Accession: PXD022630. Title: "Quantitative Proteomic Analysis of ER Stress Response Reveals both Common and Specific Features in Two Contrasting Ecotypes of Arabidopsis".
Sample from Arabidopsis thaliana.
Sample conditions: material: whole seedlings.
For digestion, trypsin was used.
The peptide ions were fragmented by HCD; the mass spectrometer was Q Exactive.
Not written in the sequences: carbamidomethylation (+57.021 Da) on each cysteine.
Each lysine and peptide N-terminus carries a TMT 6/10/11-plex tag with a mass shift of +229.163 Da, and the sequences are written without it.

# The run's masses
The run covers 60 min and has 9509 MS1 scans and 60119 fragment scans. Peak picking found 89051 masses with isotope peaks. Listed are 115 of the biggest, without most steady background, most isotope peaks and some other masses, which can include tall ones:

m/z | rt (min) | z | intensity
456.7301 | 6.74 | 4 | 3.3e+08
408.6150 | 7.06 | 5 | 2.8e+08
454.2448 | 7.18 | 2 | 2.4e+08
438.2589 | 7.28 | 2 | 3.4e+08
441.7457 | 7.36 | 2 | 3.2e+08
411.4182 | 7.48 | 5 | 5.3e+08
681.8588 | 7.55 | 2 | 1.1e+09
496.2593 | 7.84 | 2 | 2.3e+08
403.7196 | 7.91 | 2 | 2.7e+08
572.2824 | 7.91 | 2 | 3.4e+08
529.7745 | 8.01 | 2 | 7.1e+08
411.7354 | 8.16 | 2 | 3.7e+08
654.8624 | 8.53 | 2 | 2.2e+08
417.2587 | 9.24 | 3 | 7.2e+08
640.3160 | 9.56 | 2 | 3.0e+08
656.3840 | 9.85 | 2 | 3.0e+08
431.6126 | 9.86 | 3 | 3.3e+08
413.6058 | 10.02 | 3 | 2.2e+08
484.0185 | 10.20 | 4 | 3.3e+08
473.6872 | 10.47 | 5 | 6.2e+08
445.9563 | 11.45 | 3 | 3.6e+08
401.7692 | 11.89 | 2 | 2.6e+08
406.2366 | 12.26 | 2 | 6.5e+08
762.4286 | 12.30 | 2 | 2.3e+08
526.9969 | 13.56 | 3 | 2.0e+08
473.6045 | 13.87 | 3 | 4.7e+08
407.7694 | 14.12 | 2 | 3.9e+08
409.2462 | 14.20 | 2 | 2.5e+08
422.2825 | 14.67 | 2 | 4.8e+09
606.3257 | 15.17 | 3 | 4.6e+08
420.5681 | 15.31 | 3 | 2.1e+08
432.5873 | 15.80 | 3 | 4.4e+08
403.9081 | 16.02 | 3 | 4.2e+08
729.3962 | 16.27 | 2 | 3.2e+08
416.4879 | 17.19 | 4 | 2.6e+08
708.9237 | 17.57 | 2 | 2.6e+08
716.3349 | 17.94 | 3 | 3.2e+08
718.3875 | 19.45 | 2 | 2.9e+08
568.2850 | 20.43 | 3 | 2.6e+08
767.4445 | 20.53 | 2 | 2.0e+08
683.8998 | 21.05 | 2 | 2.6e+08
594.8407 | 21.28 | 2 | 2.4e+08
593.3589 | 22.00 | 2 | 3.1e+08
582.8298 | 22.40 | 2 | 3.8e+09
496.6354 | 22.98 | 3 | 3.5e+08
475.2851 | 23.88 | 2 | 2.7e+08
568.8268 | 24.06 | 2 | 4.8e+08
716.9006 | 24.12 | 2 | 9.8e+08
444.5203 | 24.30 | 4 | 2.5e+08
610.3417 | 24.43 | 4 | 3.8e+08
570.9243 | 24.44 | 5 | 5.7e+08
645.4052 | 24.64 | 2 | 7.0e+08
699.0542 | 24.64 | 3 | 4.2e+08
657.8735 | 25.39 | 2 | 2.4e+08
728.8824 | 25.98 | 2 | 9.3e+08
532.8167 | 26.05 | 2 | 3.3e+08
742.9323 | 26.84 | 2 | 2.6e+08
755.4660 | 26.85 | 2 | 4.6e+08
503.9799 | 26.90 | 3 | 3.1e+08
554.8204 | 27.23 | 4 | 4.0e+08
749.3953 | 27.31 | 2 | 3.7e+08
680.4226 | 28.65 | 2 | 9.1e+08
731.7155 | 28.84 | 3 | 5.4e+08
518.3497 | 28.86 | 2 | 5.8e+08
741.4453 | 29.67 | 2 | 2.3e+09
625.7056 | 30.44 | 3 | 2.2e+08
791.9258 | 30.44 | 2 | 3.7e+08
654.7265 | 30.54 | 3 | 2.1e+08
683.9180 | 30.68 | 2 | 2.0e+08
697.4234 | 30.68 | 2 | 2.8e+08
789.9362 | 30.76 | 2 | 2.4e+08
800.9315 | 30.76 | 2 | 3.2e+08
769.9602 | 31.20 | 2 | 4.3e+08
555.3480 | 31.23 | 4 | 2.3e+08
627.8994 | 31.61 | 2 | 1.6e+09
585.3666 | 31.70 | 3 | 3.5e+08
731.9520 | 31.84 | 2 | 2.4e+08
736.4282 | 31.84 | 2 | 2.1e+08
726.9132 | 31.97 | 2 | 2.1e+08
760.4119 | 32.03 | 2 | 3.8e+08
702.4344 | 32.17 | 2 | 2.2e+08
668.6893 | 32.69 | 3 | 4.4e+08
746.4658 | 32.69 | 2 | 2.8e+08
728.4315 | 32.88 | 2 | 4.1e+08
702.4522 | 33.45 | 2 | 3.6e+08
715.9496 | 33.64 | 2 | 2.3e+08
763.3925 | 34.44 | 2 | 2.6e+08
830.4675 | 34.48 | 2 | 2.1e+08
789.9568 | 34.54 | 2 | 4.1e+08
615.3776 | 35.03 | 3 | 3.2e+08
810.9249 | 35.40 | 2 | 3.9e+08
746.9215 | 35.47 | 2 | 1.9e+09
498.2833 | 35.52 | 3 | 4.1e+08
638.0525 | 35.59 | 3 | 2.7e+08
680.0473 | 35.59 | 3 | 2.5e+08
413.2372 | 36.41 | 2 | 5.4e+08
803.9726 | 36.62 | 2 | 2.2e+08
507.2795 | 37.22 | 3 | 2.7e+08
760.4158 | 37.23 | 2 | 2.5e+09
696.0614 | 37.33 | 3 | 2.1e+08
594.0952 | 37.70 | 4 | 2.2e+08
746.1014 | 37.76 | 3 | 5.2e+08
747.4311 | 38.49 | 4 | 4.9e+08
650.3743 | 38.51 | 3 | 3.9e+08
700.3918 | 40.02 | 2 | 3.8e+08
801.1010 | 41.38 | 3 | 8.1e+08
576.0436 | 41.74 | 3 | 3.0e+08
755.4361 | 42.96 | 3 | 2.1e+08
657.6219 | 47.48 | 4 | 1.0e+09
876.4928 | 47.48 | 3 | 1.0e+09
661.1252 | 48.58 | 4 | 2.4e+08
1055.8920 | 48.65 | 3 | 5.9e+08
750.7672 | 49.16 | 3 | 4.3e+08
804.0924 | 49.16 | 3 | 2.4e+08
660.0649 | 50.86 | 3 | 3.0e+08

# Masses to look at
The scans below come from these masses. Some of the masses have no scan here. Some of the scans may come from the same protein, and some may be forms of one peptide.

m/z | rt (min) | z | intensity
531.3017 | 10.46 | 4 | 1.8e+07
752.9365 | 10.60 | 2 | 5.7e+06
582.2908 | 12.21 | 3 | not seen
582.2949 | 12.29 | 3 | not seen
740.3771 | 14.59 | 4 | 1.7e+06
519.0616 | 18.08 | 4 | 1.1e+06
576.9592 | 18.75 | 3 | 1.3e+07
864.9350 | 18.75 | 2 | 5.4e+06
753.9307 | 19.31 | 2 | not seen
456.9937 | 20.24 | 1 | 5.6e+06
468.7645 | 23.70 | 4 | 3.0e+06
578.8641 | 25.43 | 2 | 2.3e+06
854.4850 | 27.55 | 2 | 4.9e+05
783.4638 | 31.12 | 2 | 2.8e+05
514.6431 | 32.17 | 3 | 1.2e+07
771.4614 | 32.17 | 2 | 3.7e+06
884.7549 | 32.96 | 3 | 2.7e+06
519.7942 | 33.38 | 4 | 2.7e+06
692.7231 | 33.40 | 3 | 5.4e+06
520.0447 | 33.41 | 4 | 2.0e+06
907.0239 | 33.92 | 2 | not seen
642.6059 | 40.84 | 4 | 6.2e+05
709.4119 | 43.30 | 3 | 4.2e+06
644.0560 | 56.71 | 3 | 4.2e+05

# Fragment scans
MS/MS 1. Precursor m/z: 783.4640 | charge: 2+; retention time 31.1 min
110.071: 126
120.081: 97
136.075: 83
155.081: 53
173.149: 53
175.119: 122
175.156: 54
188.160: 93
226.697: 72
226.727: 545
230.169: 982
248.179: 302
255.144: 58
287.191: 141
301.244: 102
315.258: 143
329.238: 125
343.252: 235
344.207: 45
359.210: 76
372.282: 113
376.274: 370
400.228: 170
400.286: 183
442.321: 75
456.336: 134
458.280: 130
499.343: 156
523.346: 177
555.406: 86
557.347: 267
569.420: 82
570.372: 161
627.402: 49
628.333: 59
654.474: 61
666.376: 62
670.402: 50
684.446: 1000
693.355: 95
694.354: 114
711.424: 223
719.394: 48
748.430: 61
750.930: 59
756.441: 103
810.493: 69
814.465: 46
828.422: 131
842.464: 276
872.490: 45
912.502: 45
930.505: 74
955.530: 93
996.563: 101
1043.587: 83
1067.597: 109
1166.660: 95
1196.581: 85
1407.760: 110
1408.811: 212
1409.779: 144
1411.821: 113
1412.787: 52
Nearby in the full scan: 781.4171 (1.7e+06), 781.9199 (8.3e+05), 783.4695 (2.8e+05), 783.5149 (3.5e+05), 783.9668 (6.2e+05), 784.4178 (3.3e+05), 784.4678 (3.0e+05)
Candidates:
#1 GIVAGESSLFK - firm
From: phosphatidylinositol 3-kinase (AT9943_LOCUS4256, A0A7G2E222)
Annotation:
ion	m/z
imm. F	120.081
cleaved tag	230.169
b1	287.191
a2	372.282
y1	376.274
b2	400.286
b3	499.343
y2	523.346
b4	570.372
b5	627.402
b6	756.441
y5	810.493
b8-H2O	912.502
b8	930.505
y7	996.563
b9	1043.587
y8	1067.597
y9	1166.660

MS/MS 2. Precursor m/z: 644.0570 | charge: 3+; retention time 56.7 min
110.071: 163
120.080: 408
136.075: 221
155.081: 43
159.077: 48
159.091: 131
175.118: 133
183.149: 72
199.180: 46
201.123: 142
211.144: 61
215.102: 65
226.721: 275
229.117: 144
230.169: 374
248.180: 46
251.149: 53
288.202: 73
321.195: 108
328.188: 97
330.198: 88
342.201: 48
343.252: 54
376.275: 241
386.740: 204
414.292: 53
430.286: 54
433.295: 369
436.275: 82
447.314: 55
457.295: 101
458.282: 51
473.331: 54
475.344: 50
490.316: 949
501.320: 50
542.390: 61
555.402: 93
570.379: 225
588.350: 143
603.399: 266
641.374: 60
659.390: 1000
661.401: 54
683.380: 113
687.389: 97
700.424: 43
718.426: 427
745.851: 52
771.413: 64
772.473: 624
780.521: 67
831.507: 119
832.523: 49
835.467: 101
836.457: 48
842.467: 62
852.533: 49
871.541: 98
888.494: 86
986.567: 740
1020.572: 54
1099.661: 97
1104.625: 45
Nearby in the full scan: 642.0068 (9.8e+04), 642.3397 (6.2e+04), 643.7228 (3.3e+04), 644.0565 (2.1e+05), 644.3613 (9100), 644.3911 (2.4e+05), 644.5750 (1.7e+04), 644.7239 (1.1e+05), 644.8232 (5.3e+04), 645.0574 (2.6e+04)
Candidates:
#1 AISSAIVDLIDLGGK - firm
From: GDSL esterase/lipase At1g28670 (At1g28670, Q38894) (or a close relative)
Annotation:
ion	m/z
int(SA)	159.077
int(IS)	201.123
int(VD)	215.102
int(DL)	229.117
cleaved tag	230.169
int(IVD)	328.188
int(DLI)	342.201
y1	376.275
b2	414.292
y2	433.295
a3	473.331
y3	490.316
b3	501.320
b4	588.350
y4	603.399
b5-H2O	641.374
b5	659.390
y5	718.426
b6	772.473
y6	831.507
y6 isotope	832.523
b7	871.541
b8	986.567

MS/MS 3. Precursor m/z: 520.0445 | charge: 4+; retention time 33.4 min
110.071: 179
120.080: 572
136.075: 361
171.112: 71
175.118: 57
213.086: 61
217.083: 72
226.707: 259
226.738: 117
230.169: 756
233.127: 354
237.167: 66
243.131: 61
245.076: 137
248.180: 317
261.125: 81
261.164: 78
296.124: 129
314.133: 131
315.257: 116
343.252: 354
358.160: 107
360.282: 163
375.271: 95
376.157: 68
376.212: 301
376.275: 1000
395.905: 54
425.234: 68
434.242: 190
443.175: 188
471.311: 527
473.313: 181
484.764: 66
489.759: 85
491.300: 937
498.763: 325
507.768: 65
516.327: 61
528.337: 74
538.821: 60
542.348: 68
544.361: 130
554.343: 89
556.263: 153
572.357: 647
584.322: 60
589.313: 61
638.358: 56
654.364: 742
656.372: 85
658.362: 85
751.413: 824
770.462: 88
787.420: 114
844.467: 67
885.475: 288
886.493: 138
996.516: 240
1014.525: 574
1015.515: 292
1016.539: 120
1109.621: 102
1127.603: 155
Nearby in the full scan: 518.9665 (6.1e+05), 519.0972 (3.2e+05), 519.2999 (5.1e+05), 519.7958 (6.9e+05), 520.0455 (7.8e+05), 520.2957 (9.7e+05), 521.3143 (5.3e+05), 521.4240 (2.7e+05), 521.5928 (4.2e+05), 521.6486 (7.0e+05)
Candidates:
#1 IQTPTDEIVVPYDK via the M+1 peak - firm
From: UTP--glucose-1-phosphate uridylyltransferase 1 (UGP1, P57751)
Annotation:
ion	m/z
imm. Y	136.075
int(TD)	217.083
cleaved tag	230.169
int(PY-CO)	233.127
int(EI)	243.131
int(DE)	245.076
int(PY)	261.125
int(PTD-H2O)	296.124
int(PTD)	314.133
a1	315.257
b1	343.252
int(DEI)	358.160
y4^2	376.212
y1	376.275
int(PTDE)	443.175
b2	471.311
y2	491.300
a3	544.361
b3-H2O	554.343
int(PTDEI)	556.263
b3	572.357
y3	654.364
y4	751.413
b5	770.462
b6	885.475
b6 isotope	886.493
b7-H2O	996.516
b7	1014.525
b7 isotope	1015.515
b8	1127.603

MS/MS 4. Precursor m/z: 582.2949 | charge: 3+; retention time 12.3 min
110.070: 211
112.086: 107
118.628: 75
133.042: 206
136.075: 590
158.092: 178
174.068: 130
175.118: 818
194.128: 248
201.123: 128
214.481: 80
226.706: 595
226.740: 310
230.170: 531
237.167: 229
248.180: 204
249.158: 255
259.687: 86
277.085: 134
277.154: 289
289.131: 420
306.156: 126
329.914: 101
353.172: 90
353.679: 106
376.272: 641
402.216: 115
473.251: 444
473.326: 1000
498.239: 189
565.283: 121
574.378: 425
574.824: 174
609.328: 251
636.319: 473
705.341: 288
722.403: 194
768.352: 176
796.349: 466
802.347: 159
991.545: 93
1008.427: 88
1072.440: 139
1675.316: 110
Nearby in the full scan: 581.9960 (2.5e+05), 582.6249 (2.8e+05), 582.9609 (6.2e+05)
Candidates:
#1 NEYCM(+15.99)EVTPK - good
From: UTP--glucose-1-phosphate uridylyltransferase 1 (UGP1, P57751) (or a close relative)
Annotation:
ion	m/z
imm. C(cam)	133.042
imm. Y	136.075
cleaved tag	230.170
y2^2	237.167
y1	376.272
b2	473.251
y2	473.326
y3	574.378
b3	636.319
a4	768.352
b4	796.349
b6-CH4SO	1008.427
b6	1072.440

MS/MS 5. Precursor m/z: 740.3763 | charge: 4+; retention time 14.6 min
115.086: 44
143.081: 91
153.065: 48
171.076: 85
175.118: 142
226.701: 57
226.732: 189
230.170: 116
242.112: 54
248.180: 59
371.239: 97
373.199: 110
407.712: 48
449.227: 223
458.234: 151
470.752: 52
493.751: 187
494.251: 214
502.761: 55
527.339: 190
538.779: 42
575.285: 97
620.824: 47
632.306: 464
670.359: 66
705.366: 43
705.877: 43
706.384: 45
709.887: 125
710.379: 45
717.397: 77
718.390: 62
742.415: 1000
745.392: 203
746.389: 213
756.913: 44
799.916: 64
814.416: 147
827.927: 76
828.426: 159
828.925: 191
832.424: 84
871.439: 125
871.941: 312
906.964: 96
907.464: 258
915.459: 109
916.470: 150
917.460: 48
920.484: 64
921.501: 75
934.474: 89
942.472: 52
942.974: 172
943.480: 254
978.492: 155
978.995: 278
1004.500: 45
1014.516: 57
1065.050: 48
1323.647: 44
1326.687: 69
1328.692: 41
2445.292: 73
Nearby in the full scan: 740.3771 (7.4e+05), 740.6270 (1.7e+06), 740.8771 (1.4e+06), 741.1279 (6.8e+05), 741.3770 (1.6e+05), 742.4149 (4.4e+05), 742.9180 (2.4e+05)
Candidates:
#1 TEDGLSTAAAASGSTAVQSSPPTDRPVR - good
From: Choline-phosphate cytidylyltransferase 1 (CCT1, Q9ZV56)
Annotation:
ion	m/z
y1	175.118
cleaved tag	230.170
y3	371.239
y4	527.339
b3	575.285
b4	632.306
y13^2	705.366
y13^2 isotope	705.877
y13^2 2nd isotope	706.384
a5	717.397
a5 isotope	718.390
b5	745.392
b6-H2O	814.416
y16^2	827.927
b6	832.424
y17^2	871.439
y18^2	906.964
b7-H2O	915.459
y8-NH3	920.484
y8-NH3 isotope	921.501
y19^2	942.472
b8	1004.500

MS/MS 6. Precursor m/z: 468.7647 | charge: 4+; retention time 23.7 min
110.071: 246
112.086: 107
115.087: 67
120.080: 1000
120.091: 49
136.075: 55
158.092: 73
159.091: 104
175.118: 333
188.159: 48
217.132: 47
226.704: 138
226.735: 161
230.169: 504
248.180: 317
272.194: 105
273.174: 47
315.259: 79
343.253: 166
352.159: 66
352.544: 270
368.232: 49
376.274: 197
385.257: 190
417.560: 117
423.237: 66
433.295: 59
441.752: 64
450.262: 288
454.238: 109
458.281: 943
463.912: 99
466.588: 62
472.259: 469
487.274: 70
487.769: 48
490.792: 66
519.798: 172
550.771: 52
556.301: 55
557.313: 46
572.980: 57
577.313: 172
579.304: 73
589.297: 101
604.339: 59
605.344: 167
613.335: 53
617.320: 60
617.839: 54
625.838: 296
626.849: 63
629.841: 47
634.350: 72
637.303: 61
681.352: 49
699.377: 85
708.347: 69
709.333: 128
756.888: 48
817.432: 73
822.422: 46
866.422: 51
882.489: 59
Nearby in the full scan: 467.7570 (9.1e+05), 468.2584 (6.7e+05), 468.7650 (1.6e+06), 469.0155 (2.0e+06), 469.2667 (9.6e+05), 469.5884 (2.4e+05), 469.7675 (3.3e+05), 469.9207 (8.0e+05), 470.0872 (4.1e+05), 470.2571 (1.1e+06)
Candidates:
#1 LDFPDRPFNRPLR - firm
From: Monocopper oxidase-like protein SKS1 (SKS1, Q8VXX5)
Annotation:
ion	m/z
imm. R-NH3	112.086
imm. F	120.080
y1-NH3	158.092
y1	175.118
cleaved tag	230.169
a1	315.259
b1	343.253
y8^3	352.544
y3-NH3	368.232
y3	385.257
y10^3	423.237
y7-NH3^2	441.752
y7^2	450.262
b2	458.281
y11^3	472.259
y8-NH3^2	519.798
y9-NH3^2	577.313
b3	605.344
y10-NH3^2	625.838
y10^2	634.350
y11-NH3^2	699.377
y12-NH3^2	756.888
b5	817.432
y7-NH3	882.489

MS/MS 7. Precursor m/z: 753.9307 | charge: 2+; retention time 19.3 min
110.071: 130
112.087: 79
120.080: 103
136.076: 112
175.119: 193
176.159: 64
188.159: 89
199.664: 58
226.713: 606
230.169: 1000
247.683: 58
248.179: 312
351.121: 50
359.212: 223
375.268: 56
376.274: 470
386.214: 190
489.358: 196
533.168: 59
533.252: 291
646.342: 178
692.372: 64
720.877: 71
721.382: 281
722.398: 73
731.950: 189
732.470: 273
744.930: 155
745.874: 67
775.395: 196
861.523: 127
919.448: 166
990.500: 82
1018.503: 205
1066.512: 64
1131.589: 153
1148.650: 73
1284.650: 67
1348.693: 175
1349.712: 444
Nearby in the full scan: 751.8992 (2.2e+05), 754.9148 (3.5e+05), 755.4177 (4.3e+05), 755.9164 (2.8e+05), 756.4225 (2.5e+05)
Candidates: unassigned

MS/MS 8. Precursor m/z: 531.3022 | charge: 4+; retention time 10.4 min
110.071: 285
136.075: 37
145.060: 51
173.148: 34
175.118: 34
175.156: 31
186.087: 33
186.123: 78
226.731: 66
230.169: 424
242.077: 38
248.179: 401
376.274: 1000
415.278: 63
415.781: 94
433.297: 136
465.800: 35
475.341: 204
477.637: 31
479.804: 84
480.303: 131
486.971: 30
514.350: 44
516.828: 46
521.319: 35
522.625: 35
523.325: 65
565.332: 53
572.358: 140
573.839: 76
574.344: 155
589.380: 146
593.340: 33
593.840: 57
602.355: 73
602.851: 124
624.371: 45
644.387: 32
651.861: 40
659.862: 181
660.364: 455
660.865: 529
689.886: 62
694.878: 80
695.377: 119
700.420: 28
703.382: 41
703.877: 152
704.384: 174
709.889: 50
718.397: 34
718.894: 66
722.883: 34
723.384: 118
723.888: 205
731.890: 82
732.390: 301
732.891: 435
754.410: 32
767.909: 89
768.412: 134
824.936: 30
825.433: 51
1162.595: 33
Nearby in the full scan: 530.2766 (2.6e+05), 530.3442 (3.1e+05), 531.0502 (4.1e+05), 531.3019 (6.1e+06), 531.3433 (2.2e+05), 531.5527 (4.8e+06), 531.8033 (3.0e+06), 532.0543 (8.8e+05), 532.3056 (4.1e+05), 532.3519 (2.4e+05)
Candidates:
#1 KLEETSGDSGANVK - firm
From: V-type proton ATPase subunit G1 (VHA-G1, O82628)
Annotation:
ion	m/z
cleaved tag	230.169
y1	376.274
b3^2	415.278
y2	475.341
b4^2	479.804
b5-H2O^2	521.319
b6-NH3^2	565.332
y3-NH3	572.358
b6^2	573.839
y3	589.380
b7-H2O^2	593.340
b7-NH3^2	593.840
b7^2	602.355
b8^2	659.862
y5-NH3	700.420
b9^2	703.382
b10-H2O^2	722.883
b10-NH3^2	723.384
b10-NH3^2 isotope	723.888
b10^2	731.890

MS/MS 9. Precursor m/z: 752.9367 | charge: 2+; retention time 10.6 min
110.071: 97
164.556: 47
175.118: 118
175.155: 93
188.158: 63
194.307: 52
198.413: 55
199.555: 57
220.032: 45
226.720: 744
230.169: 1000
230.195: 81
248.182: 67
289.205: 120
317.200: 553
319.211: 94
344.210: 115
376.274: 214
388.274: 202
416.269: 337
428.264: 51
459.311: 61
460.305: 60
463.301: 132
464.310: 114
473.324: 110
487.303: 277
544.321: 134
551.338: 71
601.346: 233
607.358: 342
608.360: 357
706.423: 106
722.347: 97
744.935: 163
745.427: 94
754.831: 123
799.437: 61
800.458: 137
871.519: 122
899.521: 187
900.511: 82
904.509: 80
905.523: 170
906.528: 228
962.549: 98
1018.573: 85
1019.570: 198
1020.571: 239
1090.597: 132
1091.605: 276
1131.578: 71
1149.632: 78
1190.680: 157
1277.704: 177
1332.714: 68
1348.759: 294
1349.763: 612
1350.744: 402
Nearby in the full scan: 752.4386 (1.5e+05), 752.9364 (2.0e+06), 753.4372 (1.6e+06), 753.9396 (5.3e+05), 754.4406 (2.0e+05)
Candidates:
#1 SVAGGPTVGSSK - firm
From: Protoporphyrinogen oxidase 1, chloroplastic (PPOX1, P55826)
Annotation:
ion	m/z
cleaved tag	230.169
a1	289.205
b1	317.200
y1	376.274
a2	388.274
b2	416.269
a3	459.311
y2	463.301
b3	487.303
b4	544.321
b5	601.346
y4	607.358
y5	706.423
b7	799.437
y7	904.509
y9	1018.573

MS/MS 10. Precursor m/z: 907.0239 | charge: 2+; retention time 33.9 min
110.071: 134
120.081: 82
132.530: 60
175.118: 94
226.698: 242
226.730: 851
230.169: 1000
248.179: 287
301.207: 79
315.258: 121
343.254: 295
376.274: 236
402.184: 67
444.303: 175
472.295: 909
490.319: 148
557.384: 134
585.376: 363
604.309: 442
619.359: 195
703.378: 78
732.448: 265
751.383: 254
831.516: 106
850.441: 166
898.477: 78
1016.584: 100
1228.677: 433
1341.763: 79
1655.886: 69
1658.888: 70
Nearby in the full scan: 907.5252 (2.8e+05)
Candidates:
#1 LEIPDNAVLENK - firm
From: UTP--glucose-1-phosphate uridylyltransferase 1 (UGP1, P57751)
Annotation:
ion	m/z
cleaved tag	230.169
a1	315.258
b1	343.254
y1	376.274
a2	444.303
b2	472.295
y2	490.319
a3	557.384
b3	585.376
y3	619.359
y4	732.448
y5	831.516
y7	1016.584
y9	1228.677
y10	1341.763

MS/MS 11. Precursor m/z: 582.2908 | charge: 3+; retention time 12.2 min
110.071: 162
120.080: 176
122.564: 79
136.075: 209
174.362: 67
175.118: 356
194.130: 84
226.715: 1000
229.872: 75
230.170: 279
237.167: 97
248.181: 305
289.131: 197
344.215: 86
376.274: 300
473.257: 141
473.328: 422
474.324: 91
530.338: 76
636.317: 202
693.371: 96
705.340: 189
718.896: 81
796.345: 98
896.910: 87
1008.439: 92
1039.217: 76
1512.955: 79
The same precursor as scan 4 and at about the same time. Shared peaks include that scan's b2, b3, b4, y1, y2 and y2^2.
Candidates:
#1 NEYCM(+15.99)EVTPK - firm
From: UTP--glucose-1-phosphate uridylyltransferase 1 (UGP1, P57751) (or a close relative)
Annotation:
ion	m/z
imm. Y	136.075
cleaved tag	230.170
y2^2	237.167
b1	344.215
y1	376.274
b2	473.257
y2	473.328
y2 isotope	474.324
b3	636.317
b4	796.345
b6-CH4SO	1008.439

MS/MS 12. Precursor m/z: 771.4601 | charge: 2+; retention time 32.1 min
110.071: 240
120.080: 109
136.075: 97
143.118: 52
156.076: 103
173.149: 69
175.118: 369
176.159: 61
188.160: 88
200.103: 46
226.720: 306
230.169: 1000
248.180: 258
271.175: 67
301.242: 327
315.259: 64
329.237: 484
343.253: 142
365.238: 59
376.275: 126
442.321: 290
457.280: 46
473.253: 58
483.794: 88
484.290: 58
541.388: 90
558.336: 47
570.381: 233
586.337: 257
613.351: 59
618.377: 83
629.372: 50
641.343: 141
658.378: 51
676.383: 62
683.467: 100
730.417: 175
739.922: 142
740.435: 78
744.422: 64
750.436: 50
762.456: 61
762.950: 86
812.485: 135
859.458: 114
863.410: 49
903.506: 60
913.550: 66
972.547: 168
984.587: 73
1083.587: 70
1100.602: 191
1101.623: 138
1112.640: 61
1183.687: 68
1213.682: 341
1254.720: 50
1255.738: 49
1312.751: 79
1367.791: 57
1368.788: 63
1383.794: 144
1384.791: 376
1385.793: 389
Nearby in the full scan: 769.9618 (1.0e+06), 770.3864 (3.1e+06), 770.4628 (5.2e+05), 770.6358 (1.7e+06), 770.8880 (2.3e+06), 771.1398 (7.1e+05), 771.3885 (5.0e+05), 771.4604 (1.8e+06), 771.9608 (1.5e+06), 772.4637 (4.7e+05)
Candidates:
#1 VLQLETAAGAAIR - firm
From: UTP--glucose-1-phosphate uridylyltransferase 1 (UGP1, P57751) (or a close relative)
Annotation:
ion	m/z
y1	175.118
int(AAG)	200.103
cleaved tag	230.169
y2-NH3	271.175
a1	301.242
b1	329.237
b2	442.321
y6	558.336
b3	570.381
y7	629.372
b4	683.467
y8	730.417
parent-H2O^2	762.456
parent-NH3^2	762.950
y9	859.458
b6	913.550
y10	972.547
b7	984.587
y11	1100.602
y11 isotope	1101.623
b9	1112.640
b10	1183.687
y12	1213.682
b11	1254.720
b11 isotope	1255.738
b12	1367.791
b12 isotope	1368.788

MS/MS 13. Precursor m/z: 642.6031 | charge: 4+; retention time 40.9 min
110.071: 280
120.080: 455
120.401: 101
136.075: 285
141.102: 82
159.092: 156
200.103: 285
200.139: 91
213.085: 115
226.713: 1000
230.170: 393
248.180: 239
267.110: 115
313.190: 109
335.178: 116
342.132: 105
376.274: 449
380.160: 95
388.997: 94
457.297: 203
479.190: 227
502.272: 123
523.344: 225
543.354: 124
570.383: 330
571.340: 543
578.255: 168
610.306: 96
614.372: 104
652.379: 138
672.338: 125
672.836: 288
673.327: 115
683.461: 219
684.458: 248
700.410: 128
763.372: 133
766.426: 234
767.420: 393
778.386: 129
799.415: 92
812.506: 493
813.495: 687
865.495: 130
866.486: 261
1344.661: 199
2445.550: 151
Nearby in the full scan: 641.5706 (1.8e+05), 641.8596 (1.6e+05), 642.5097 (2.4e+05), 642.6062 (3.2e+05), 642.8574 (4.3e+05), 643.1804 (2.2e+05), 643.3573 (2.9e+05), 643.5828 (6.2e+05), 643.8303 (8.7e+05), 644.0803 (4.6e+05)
Candidates:
#1 VQLLEIAQVPDEHVN(+0.98)EFK - good
From: UTP--glucose-1-phosphate uridylyltransferase 1 (UGP1, P57751) (or a close relative)
Annotation:
ion	m/z
imm. H	110.071
imm. F	120.080
cleaved tag	230.170
int(IAQ)	313.190
y6^3	335.178
int(PDE)	342.132
y1	376.274
b2	457.297
int(PDEH)	479.190
y6^2	502.272
y2	523.344
b3	570.383
int(PDEHV)	578.255
y3	652.379
y9^2	672.836
y9^2 isotope	673.327
b4	683.461
y4	767.420
b5	812.506
y5	866.486
y9	1344.661

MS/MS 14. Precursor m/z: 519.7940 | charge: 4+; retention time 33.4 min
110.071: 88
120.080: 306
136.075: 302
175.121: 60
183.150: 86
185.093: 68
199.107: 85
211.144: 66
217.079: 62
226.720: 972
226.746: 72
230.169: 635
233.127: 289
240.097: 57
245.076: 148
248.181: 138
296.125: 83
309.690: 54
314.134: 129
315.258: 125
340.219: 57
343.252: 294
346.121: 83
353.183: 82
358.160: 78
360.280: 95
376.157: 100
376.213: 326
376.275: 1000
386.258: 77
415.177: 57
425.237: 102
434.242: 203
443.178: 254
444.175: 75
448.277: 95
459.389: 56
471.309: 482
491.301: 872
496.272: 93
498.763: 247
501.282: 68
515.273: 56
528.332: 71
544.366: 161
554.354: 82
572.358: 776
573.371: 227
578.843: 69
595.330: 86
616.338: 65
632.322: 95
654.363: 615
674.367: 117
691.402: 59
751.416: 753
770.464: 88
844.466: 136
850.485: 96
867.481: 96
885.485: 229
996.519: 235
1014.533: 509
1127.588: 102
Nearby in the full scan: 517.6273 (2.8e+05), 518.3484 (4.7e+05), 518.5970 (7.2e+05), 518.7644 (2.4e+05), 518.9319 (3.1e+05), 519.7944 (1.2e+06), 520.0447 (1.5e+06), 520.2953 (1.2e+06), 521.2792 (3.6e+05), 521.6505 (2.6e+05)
Candidates:
#1 IQTPTDEIVVPYDK - firm
From: UTP--glucose-1-phosphate uridylyltransferase 1 (UGP1, P57751)
Annotation:
ion	m/z
imm. Y	136.075
int(TP)	199.107
int(TD)	217.079
cleaved tag	230.169
int(DE)	245.076
int(PTD-H2O)	296.125
int(PTD)	314.134
a1	315.258
b1	343.252
int(TDE)	346.121
int(DEI)	358.160
y4^2	376.213
y1	376.275
int(TPTD)	415.177
int(PTDE)	443.178
int(PTDE) isotope	444.175
b2	471.309
y2	491.301
a3	544.366
b3-H2O	554.354
b3	572.358
b3 isotope	573.371
y3	654.363
y4	751.416
b5	770.464
y5	850.485
b6	885.485
b7-H2O	996.519
b7	1014.533

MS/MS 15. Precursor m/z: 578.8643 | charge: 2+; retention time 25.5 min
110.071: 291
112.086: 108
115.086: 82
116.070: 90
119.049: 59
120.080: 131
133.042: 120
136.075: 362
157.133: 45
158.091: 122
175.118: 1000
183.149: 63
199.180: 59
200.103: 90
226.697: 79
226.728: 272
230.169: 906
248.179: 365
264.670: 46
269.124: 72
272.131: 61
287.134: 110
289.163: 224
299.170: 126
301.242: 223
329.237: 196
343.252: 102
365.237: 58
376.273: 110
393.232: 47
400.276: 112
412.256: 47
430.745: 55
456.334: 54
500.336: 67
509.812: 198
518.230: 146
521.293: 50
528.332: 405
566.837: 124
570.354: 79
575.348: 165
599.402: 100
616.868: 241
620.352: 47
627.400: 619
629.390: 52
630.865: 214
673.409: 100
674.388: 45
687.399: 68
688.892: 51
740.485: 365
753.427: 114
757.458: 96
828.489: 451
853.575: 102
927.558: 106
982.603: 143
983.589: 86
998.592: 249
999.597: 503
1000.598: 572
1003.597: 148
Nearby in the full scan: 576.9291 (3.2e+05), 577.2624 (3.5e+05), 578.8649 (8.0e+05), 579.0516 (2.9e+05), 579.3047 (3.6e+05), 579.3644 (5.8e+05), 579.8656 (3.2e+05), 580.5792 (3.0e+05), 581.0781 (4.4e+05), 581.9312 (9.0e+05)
Candidates:
#1 VAQVLLER - firm
From: E3 ubiquitin-protein ligase HOS1 (HOS1, Q84JU6)
Annotation:
ion	m/z
imm. R-NH3	112.086
y1-NH3	158.091
y1	175.118
cleaved tag	230.169
y2-NH3	287.134
int(AQV)	299.170
a1	301.242
b1	329.237
b2	400.276
int(AQVL)	412.256
a3	500.336
b3	528.332
parent-NH3^2	570.354
a4	599.402
b4	627.400
y5	629.390
b5	740.485
y6	757.458
y7	828.489
b6	853.575
b7	982.603
b7 isotope	983.589

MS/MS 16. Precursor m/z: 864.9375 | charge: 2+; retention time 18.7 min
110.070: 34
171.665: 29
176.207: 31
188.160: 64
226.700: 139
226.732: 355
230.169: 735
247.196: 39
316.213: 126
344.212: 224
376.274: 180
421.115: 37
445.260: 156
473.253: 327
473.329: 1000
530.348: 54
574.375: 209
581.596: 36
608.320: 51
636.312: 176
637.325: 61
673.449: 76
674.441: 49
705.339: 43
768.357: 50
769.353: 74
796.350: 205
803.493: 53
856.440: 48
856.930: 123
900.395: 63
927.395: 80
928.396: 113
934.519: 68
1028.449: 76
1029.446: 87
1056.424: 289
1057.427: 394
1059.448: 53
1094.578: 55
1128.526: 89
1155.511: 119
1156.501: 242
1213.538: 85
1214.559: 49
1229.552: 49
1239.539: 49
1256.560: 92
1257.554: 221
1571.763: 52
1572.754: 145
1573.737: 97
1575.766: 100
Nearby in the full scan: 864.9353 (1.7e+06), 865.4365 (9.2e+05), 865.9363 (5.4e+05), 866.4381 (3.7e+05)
Compared with scan 11, this peptide measures about 15.99 Da lighter. Recurring here: scan 11's b1, b2, b3, b4, y1 and y2.
Candidates:
#1 NEYCMEVTPK - firm
From: UTP--glucose-1-phosphate uridylyltransferase 1 (UGP1, P57751) (or a close relative)
Annotation:
ion	m/z
cleaved tag	230.169
a1	316.213
b1	344.212
y1	376.274
int(CME)	421.115
a2	445.260
b2	473.253
y2	473.329
y3	574.375
a3	608.320
b3	636.312
b3 isotope	637.325
y4	673.449
y4 isotope	674.441
a4	768.357
b4	796.350
parent-NH3^2	856.440
b5	927.395
a6	1028.449
a6 isotope	1029.446
b6	1056.424
b7	1155.511
b8-NH3	1239.539
b8	1256.560

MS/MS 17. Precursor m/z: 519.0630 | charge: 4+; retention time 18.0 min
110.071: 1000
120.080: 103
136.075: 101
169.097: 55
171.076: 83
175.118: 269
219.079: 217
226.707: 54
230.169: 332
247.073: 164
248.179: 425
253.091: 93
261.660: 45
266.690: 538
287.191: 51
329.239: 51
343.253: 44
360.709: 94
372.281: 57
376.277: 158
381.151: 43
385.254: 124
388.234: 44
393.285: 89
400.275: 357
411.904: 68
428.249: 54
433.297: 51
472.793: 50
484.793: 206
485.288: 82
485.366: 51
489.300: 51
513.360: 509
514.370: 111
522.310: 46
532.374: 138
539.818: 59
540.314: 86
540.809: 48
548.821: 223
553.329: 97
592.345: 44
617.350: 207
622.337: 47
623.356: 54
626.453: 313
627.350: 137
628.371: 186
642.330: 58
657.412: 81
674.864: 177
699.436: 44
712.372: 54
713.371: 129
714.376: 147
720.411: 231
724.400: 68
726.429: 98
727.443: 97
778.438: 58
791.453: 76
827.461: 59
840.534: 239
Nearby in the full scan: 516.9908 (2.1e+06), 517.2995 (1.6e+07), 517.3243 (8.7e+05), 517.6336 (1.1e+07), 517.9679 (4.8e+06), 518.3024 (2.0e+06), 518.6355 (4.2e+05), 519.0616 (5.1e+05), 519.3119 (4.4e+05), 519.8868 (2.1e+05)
Candidates:
#1 GLLLVDHQLAHDKR - firm
From: Peroxidase 42 (PER42, Q9SB81)
Annotation:
ion	m/z
imm. H	110.071
y1	175.118
cleaved tag	230.169
int(DH)	253.091
y2^2	266.690
b1	287.191
a2	372.281
int(DHQ)	381.151
b2	400.275
y8^3	411.904
y5^2	428.249
y6^2	484.793
y6^2 isotope	485.288
a3	485.366
b7^2	489.300
b3	513.360
y2-H2O	514.370
y2	532.374
y7-H2O^2	539.818
y7-NH3^2	540.314
y7-NH3^2 isotope	540.809
y7^2	548.821
b8^2	553.329
y8^2	617.350
y9^2	674.864
y10^2	724.400
b6	840.534

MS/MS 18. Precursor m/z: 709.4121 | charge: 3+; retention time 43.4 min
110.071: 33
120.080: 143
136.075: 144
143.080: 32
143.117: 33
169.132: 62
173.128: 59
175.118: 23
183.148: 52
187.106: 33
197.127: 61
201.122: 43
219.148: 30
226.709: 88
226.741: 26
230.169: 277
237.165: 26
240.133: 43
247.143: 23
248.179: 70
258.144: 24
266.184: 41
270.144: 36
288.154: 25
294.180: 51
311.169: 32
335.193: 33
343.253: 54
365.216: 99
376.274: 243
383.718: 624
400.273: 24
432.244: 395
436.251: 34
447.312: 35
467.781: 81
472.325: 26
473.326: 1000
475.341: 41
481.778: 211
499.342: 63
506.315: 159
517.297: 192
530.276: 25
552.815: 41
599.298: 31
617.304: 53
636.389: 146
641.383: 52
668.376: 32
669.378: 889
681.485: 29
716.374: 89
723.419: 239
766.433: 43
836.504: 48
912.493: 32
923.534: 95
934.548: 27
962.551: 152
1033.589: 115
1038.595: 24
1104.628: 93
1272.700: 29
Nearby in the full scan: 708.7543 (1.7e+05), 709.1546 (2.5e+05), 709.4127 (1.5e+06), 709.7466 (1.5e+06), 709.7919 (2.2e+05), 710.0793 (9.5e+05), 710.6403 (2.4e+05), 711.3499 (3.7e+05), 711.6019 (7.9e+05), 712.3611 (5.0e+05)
Candidates:
#1 LYYPPVAAVSISYPK - firm
From: Protoporphyrinogen oxidase 1, chloroplastic (PPOX1, P55826)
Annotation:
ion	m/z
imm. Y	136.075
int(AA)	143.080
int(PV-CO)	169.132
int(SI-CO)	173.128
int(VS)	187.106
int(PV)	197.127
int(SI)	201.122
cleaved tag	230.169
y2^2	237.165
int(AVS-H2O)	240.133
int(AVS)	258.144
int(SIS-H2O)	270.144
int(SIS)	288.154
int(PPV)	294.180
b1	343.253
int(PPVA)	365.216
y1	376.274
int(PPVAA)	436.251
y2	473.326
b2	506.315
y3	636.389
a3	641.383
b3	669.378
y4	723.419
b4	766.433
y5	836.504
y6	923.534
a6	934.548
b6	962.551
b7	1033.589
b8	1104.628

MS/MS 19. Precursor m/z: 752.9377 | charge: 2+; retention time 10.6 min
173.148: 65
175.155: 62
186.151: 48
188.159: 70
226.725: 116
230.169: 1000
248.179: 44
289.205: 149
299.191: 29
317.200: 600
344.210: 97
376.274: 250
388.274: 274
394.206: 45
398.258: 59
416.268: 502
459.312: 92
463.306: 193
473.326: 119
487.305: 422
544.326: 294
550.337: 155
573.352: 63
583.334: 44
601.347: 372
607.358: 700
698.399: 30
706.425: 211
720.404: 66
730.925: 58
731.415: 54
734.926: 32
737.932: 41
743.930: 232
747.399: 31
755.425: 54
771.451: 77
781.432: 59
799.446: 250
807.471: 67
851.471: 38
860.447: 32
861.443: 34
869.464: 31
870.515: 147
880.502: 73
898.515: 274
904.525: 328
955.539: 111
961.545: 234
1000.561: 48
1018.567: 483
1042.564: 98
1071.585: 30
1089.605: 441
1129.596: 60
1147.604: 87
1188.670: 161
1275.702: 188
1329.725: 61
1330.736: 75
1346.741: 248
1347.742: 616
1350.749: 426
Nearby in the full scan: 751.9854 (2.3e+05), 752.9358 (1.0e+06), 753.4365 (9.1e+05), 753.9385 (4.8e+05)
Same precursor as scan 9 and at about the same time. Recurring here: that scan's b5, b7, y1, y2, y4, y5, y7 and y9.
Candidates:
#1 SVAGGPTVGSSK - firm
From: Protoporphyrinogen oxidase 1, chloroplastic (PPOX1, P55826)
Annotation:
ion	m/z
cleaved tag	230.169
a1	289.205
b1	317.200
y1	376.274
a2	388.274
b2-H2O	398.258
b2	416.268
a3	459.312
y2	463.306
b3	487.305
b4	544.326
y3	550.337
a5	573.352
b5-H2O	583.334
b5	601.347
y4	607.358
b6	698.399
y5	706.425
parent-H2O^2	743.930
a7	771.451
b7-H2O	781.432
b7	799.446
y6	807.471
a8	870.515
b8-H2O	880.502
b8	898.515
y7	904.525
b9	955.539
y8	961.545
y9-H2O	1000.561
y9	1018.567
b10	1042.564
y10-H2O	1071.585
y10	1089.605
b11	1129.596
y11	1188.670

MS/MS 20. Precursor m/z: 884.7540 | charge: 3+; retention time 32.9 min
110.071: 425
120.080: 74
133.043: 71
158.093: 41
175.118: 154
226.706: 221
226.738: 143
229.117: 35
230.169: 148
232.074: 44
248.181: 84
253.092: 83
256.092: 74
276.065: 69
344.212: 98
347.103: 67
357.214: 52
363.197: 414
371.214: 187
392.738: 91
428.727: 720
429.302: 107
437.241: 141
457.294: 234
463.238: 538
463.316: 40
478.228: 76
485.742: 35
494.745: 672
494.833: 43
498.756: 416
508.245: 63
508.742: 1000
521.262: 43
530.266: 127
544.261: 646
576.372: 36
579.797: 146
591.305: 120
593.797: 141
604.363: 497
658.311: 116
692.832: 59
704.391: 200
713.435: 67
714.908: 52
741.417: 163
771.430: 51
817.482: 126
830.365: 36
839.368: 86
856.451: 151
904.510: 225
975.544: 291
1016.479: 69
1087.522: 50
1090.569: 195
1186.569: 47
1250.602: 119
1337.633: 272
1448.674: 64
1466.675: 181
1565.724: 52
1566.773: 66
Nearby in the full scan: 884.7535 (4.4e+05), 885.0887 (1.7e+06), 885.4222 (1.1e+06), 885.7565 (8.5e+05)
Candidates:
#1 NIFHDCAVESCDASLLLDSTR - firm
From: Peroxidase 42 (PER42, Q9SB81)
Annotation:
ion	m/z
imm. H	110.071
imm. F	120.080
imm. C(cam)	133.043
y1-NH3	158.093
y1	175.118
int(VE)	229.117
cleaved tag	230.169
int(CA)	232.074
int(HD)	253.092
int(DC)	276.065
b1	344.212
int(DCA)	347.103
y3	363.197
b4^2	371.214
b5^2	428.727
a2	429.302
b2	457.294
y4	478.228
b6^2	508.742
b7^2	544.261
a3	576.372
y5	591.305
b8^2	593.797
b3	604.363
b9^2	658.311
b10-H2O^2	692.832
y6	704.391
a4	713.435
b4	741.417
y7	817.482
b12-H2O^2	830.365
b12^2	839.368
b5	856.451
y8	904.510
y9	975.544
b6	1016.479
b7	1087.522
y10	1090.569
b8	1186.569
y11	1250.602
y12	1337.633
y13-H2O	1448.674
y13	1466.675
y14	1565.724

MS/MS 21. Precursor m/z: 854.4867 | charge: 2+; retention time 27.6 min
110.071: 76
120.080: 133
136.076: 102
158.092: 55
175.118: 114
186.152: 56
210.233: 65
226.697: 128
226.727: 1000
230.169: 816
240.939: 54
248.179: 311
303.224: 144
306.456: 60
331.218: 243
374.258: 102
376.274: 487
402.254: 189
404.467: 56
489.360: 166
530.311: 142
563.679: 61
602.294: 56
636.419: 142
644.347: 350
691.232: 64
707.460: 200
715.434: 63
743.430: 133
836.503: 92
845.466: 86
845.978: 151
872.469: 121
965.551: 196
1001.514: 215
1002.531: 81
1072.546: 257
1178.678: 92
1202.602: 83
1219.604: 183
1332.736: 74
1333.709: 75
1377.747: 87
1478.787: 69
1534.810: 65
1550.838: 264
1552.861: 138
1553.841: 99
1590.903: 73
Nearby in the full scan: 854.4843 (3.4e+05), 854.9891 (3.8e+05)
Candidates:
#1 TAQNVEEAFIK - firm
From: Ras-related protein RABB1c (RABB1C, P92963)
Annotation:
ion	m/z
imm. F	120.080
cleaved tag	230.169
a1	303.224
b1	331.218
a2	374.258
y1	376.274
b2	402.254
y2	489.360
b3	530.311
y3	636.419
b4	644.347
y4	707.460
a5	715.434
b5	743.430
y5	836.503
parent-H2O^2	845.466
parent-NH3^2	845.978
b6	872.469
y6	965.551
b7	1001.514
b7 isotope	1002.531
b8	1072.546
y8	1178.678
b9-NH3	1202.602
b9	1219.604
b10	1332.736
y10	1377.747

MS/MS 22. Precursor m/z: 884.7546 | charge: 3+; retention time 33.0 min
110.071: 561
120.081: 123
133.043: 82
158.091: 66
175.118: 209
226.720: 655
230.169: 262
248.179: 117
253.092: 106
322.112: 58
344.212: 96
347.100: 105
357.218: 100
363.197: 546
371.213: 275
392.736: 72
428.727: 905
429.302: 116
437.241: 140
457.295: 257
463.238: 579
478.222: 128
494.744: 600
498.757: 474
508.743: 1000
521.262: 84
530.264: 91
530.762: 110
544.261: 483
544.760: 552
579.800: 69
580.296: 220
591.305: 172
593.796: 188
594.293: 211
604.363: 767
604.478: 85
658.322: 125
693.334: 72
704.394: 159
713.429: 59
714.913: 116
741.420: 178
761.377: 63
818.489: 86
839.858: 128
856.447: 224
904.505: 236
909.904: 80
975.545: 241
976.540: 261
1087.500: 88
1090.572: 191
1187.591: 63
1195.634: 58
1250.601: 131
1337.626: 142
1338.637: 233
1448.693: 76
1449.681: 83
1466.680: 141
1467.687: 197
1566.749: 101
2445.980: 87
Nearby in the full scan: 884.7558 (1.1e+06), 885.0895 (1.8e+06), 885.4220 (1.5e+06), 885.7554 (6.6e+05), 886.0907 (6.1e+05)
The same precursor as scan 20 and at about the same time. Shared peaks include scan 20's y5, y6, y8, y9, y10, y11, y12 and y13.
Candidates:
#1 NIFHDCAVESCDASLLLDSTR - firm
From: Peroxidase 42 (PER42, Q9SB81)
Annotation:
ion	m/z
imm. H	110.071
imm. F	120.081
imm. C(cam)	133.043
y1-NH3	158.091
y1	175.118
cleaved tag	230.169
int(HD)	253.092
b1	344.212
int(DCA)	347.100
y3	363.197
b4^2	371.213
b5^2	428.727
a2	429.302
b2	457.295
y4	478.222
b6^2	508.743
b7^2	544.261
b7^2 isotope	544.760
y5	591.305
b8^2	593.796
b8^2 isotope	594.293
b3	604.363
b9^2	658.322
y6	704.394
a4	713.429
b4	741.420
b5	856.447
y8	904.505
y9	975.545
y9 isotope	976.540
y10	1090.572
y11	1250.601
y12	1337.626
y13	1466.680
y13 isotope	1467.687

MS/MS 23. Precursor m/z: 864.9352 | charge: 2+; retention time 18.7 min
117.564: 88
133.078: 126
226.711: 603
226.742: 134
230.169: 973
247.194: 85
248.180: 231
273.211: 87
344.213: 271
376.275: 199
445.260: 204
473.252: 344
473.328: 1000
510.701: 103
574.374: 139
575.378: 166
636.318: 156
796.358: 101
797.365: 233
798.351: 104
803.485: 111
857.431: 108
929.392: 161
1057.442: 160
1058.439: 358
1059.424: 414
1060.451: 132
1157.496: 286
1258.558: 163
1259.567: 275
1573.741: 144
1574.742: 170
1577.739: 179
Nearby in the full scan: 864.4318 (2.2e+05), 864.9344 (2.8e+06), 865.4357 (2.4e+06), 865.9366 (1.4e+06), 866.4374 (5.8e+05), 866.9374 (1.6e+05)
The same precursor as scan 16 and at about the same time. Shared peaks include scan 16's b1, b2, b3, y1, y2 and y3.
Candidates:
#1 NEYCMEVTPK - firm
From: UTP--glucose-1-phosphate uridylyltransferase 1 (UGP1, P57751) (or a close relative)
Annotation:
ion	m/z
cleaved tag	230.169
b1	344.213
y1	376.275
a2	445.260
b2	473.252
y2	473.328
y3	574.374
b3	636.318

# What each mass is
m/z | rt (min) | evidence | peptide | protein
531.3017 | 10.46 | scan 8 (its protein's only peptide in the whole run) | KLEETSGDSGANVK | VHA-G1 (rests on one peptide)
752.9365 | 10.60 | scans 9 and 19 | SVAGGPTVGSSK | PPOX1
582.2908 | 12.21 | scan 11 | NEYCM(+15.99)EVTPK | UGP1 (or a close relative)
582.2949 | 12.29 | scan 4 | NEYCM(+15.99)EVTPK | UGP1 (or a close relative)
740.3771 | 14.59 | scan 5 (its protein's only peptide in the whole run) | TEDGLSTAAAASGSTAVQSSPPTDRPVR | CCT1 (rests on one peptide)
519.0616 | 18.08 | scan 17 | GLLLVDHQLAHDKR | PER42
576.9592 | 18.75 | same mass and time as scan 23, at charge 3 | NEYCMEVTPK | UGP1 (or a close relative)
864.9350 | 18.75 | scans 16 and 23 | NEYCMEVTPK | UGP1 (or a close relative)
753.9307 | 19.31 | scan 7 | unknown | -
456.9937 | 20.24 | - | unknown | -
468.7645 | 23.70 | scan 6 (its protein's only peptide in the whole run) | LDFPDRPFNRPLR | SKS1 (rests on one peptide)
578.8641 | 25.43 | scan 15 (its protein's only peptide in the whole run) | VAQVLLER | HOS1 (rests on one peptide)
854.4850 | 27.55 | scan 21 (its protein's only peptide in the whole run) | TAQNVEEAFIK | RABB1C (rests on one peptide)
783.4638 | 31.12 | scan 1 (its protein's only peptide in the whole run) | GIVAGESSLFK | phosphatidylinositol 3-kinase (A0A7G2E222) (rests on one peptide)
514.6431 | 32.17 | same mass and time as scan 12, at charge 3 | VLQLETAAGAAIR | UGP1 (or a close relative)
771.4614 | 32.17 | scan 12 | VLQLETAAGAAIR | UGP1 (or a close relative)
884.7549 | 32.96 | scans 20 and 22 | NIFHDCAVESCDASLLLDSTR | PER42
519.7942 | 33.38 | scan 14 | IQTPTDEIVVPYDK | UGP1
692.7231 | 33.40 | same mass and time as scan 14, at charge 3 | IQTPTDEIVVPYDK | UGP1
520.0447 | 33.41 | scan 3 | IQTPTDEIVVPYDK via the M+1 peak | UGP1
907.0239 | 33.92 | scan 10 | LEIPDNAVLENK | UGP1
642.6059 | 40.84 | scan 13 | VQLLEIAQVPDEHVN(+0.98)EFK | UGP1 (or a close relative)
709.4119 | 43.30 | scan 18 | LYYPPVAAVSISYPK | PPOX1
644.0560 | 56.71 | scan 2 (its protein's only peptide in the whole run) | AISSAIVDLIDLGGK | At1g28670 (or a close relative) (rests on one peptide)

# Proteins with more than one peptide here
- Scans 3, 4, 10, 11, 12, 13, 14, 16 and 23: 5 peptides of UTP--glucose-1-phosphate uridylyltransferase 1 (UGP1, P57751). These scans cover residues 50-63, 242-251, 268-285, 330-342 and 451-462 of its 470 residues. 3 of the peptides could also come from a close relative.
- Scans 9, 18 and 19: 2 peptides of Protoporphyrinogen oxidase 1, chloroplastic (PPOX1, P55826). These scans cover residues 35-46 and 360-374 of its 537 residues.
- Scans 17, 20 and 22: 2 peptides of Peroxidase 42 (PER42, Q9SB81). These scans cover residues 68-88 and 267-280 of its 330 residues.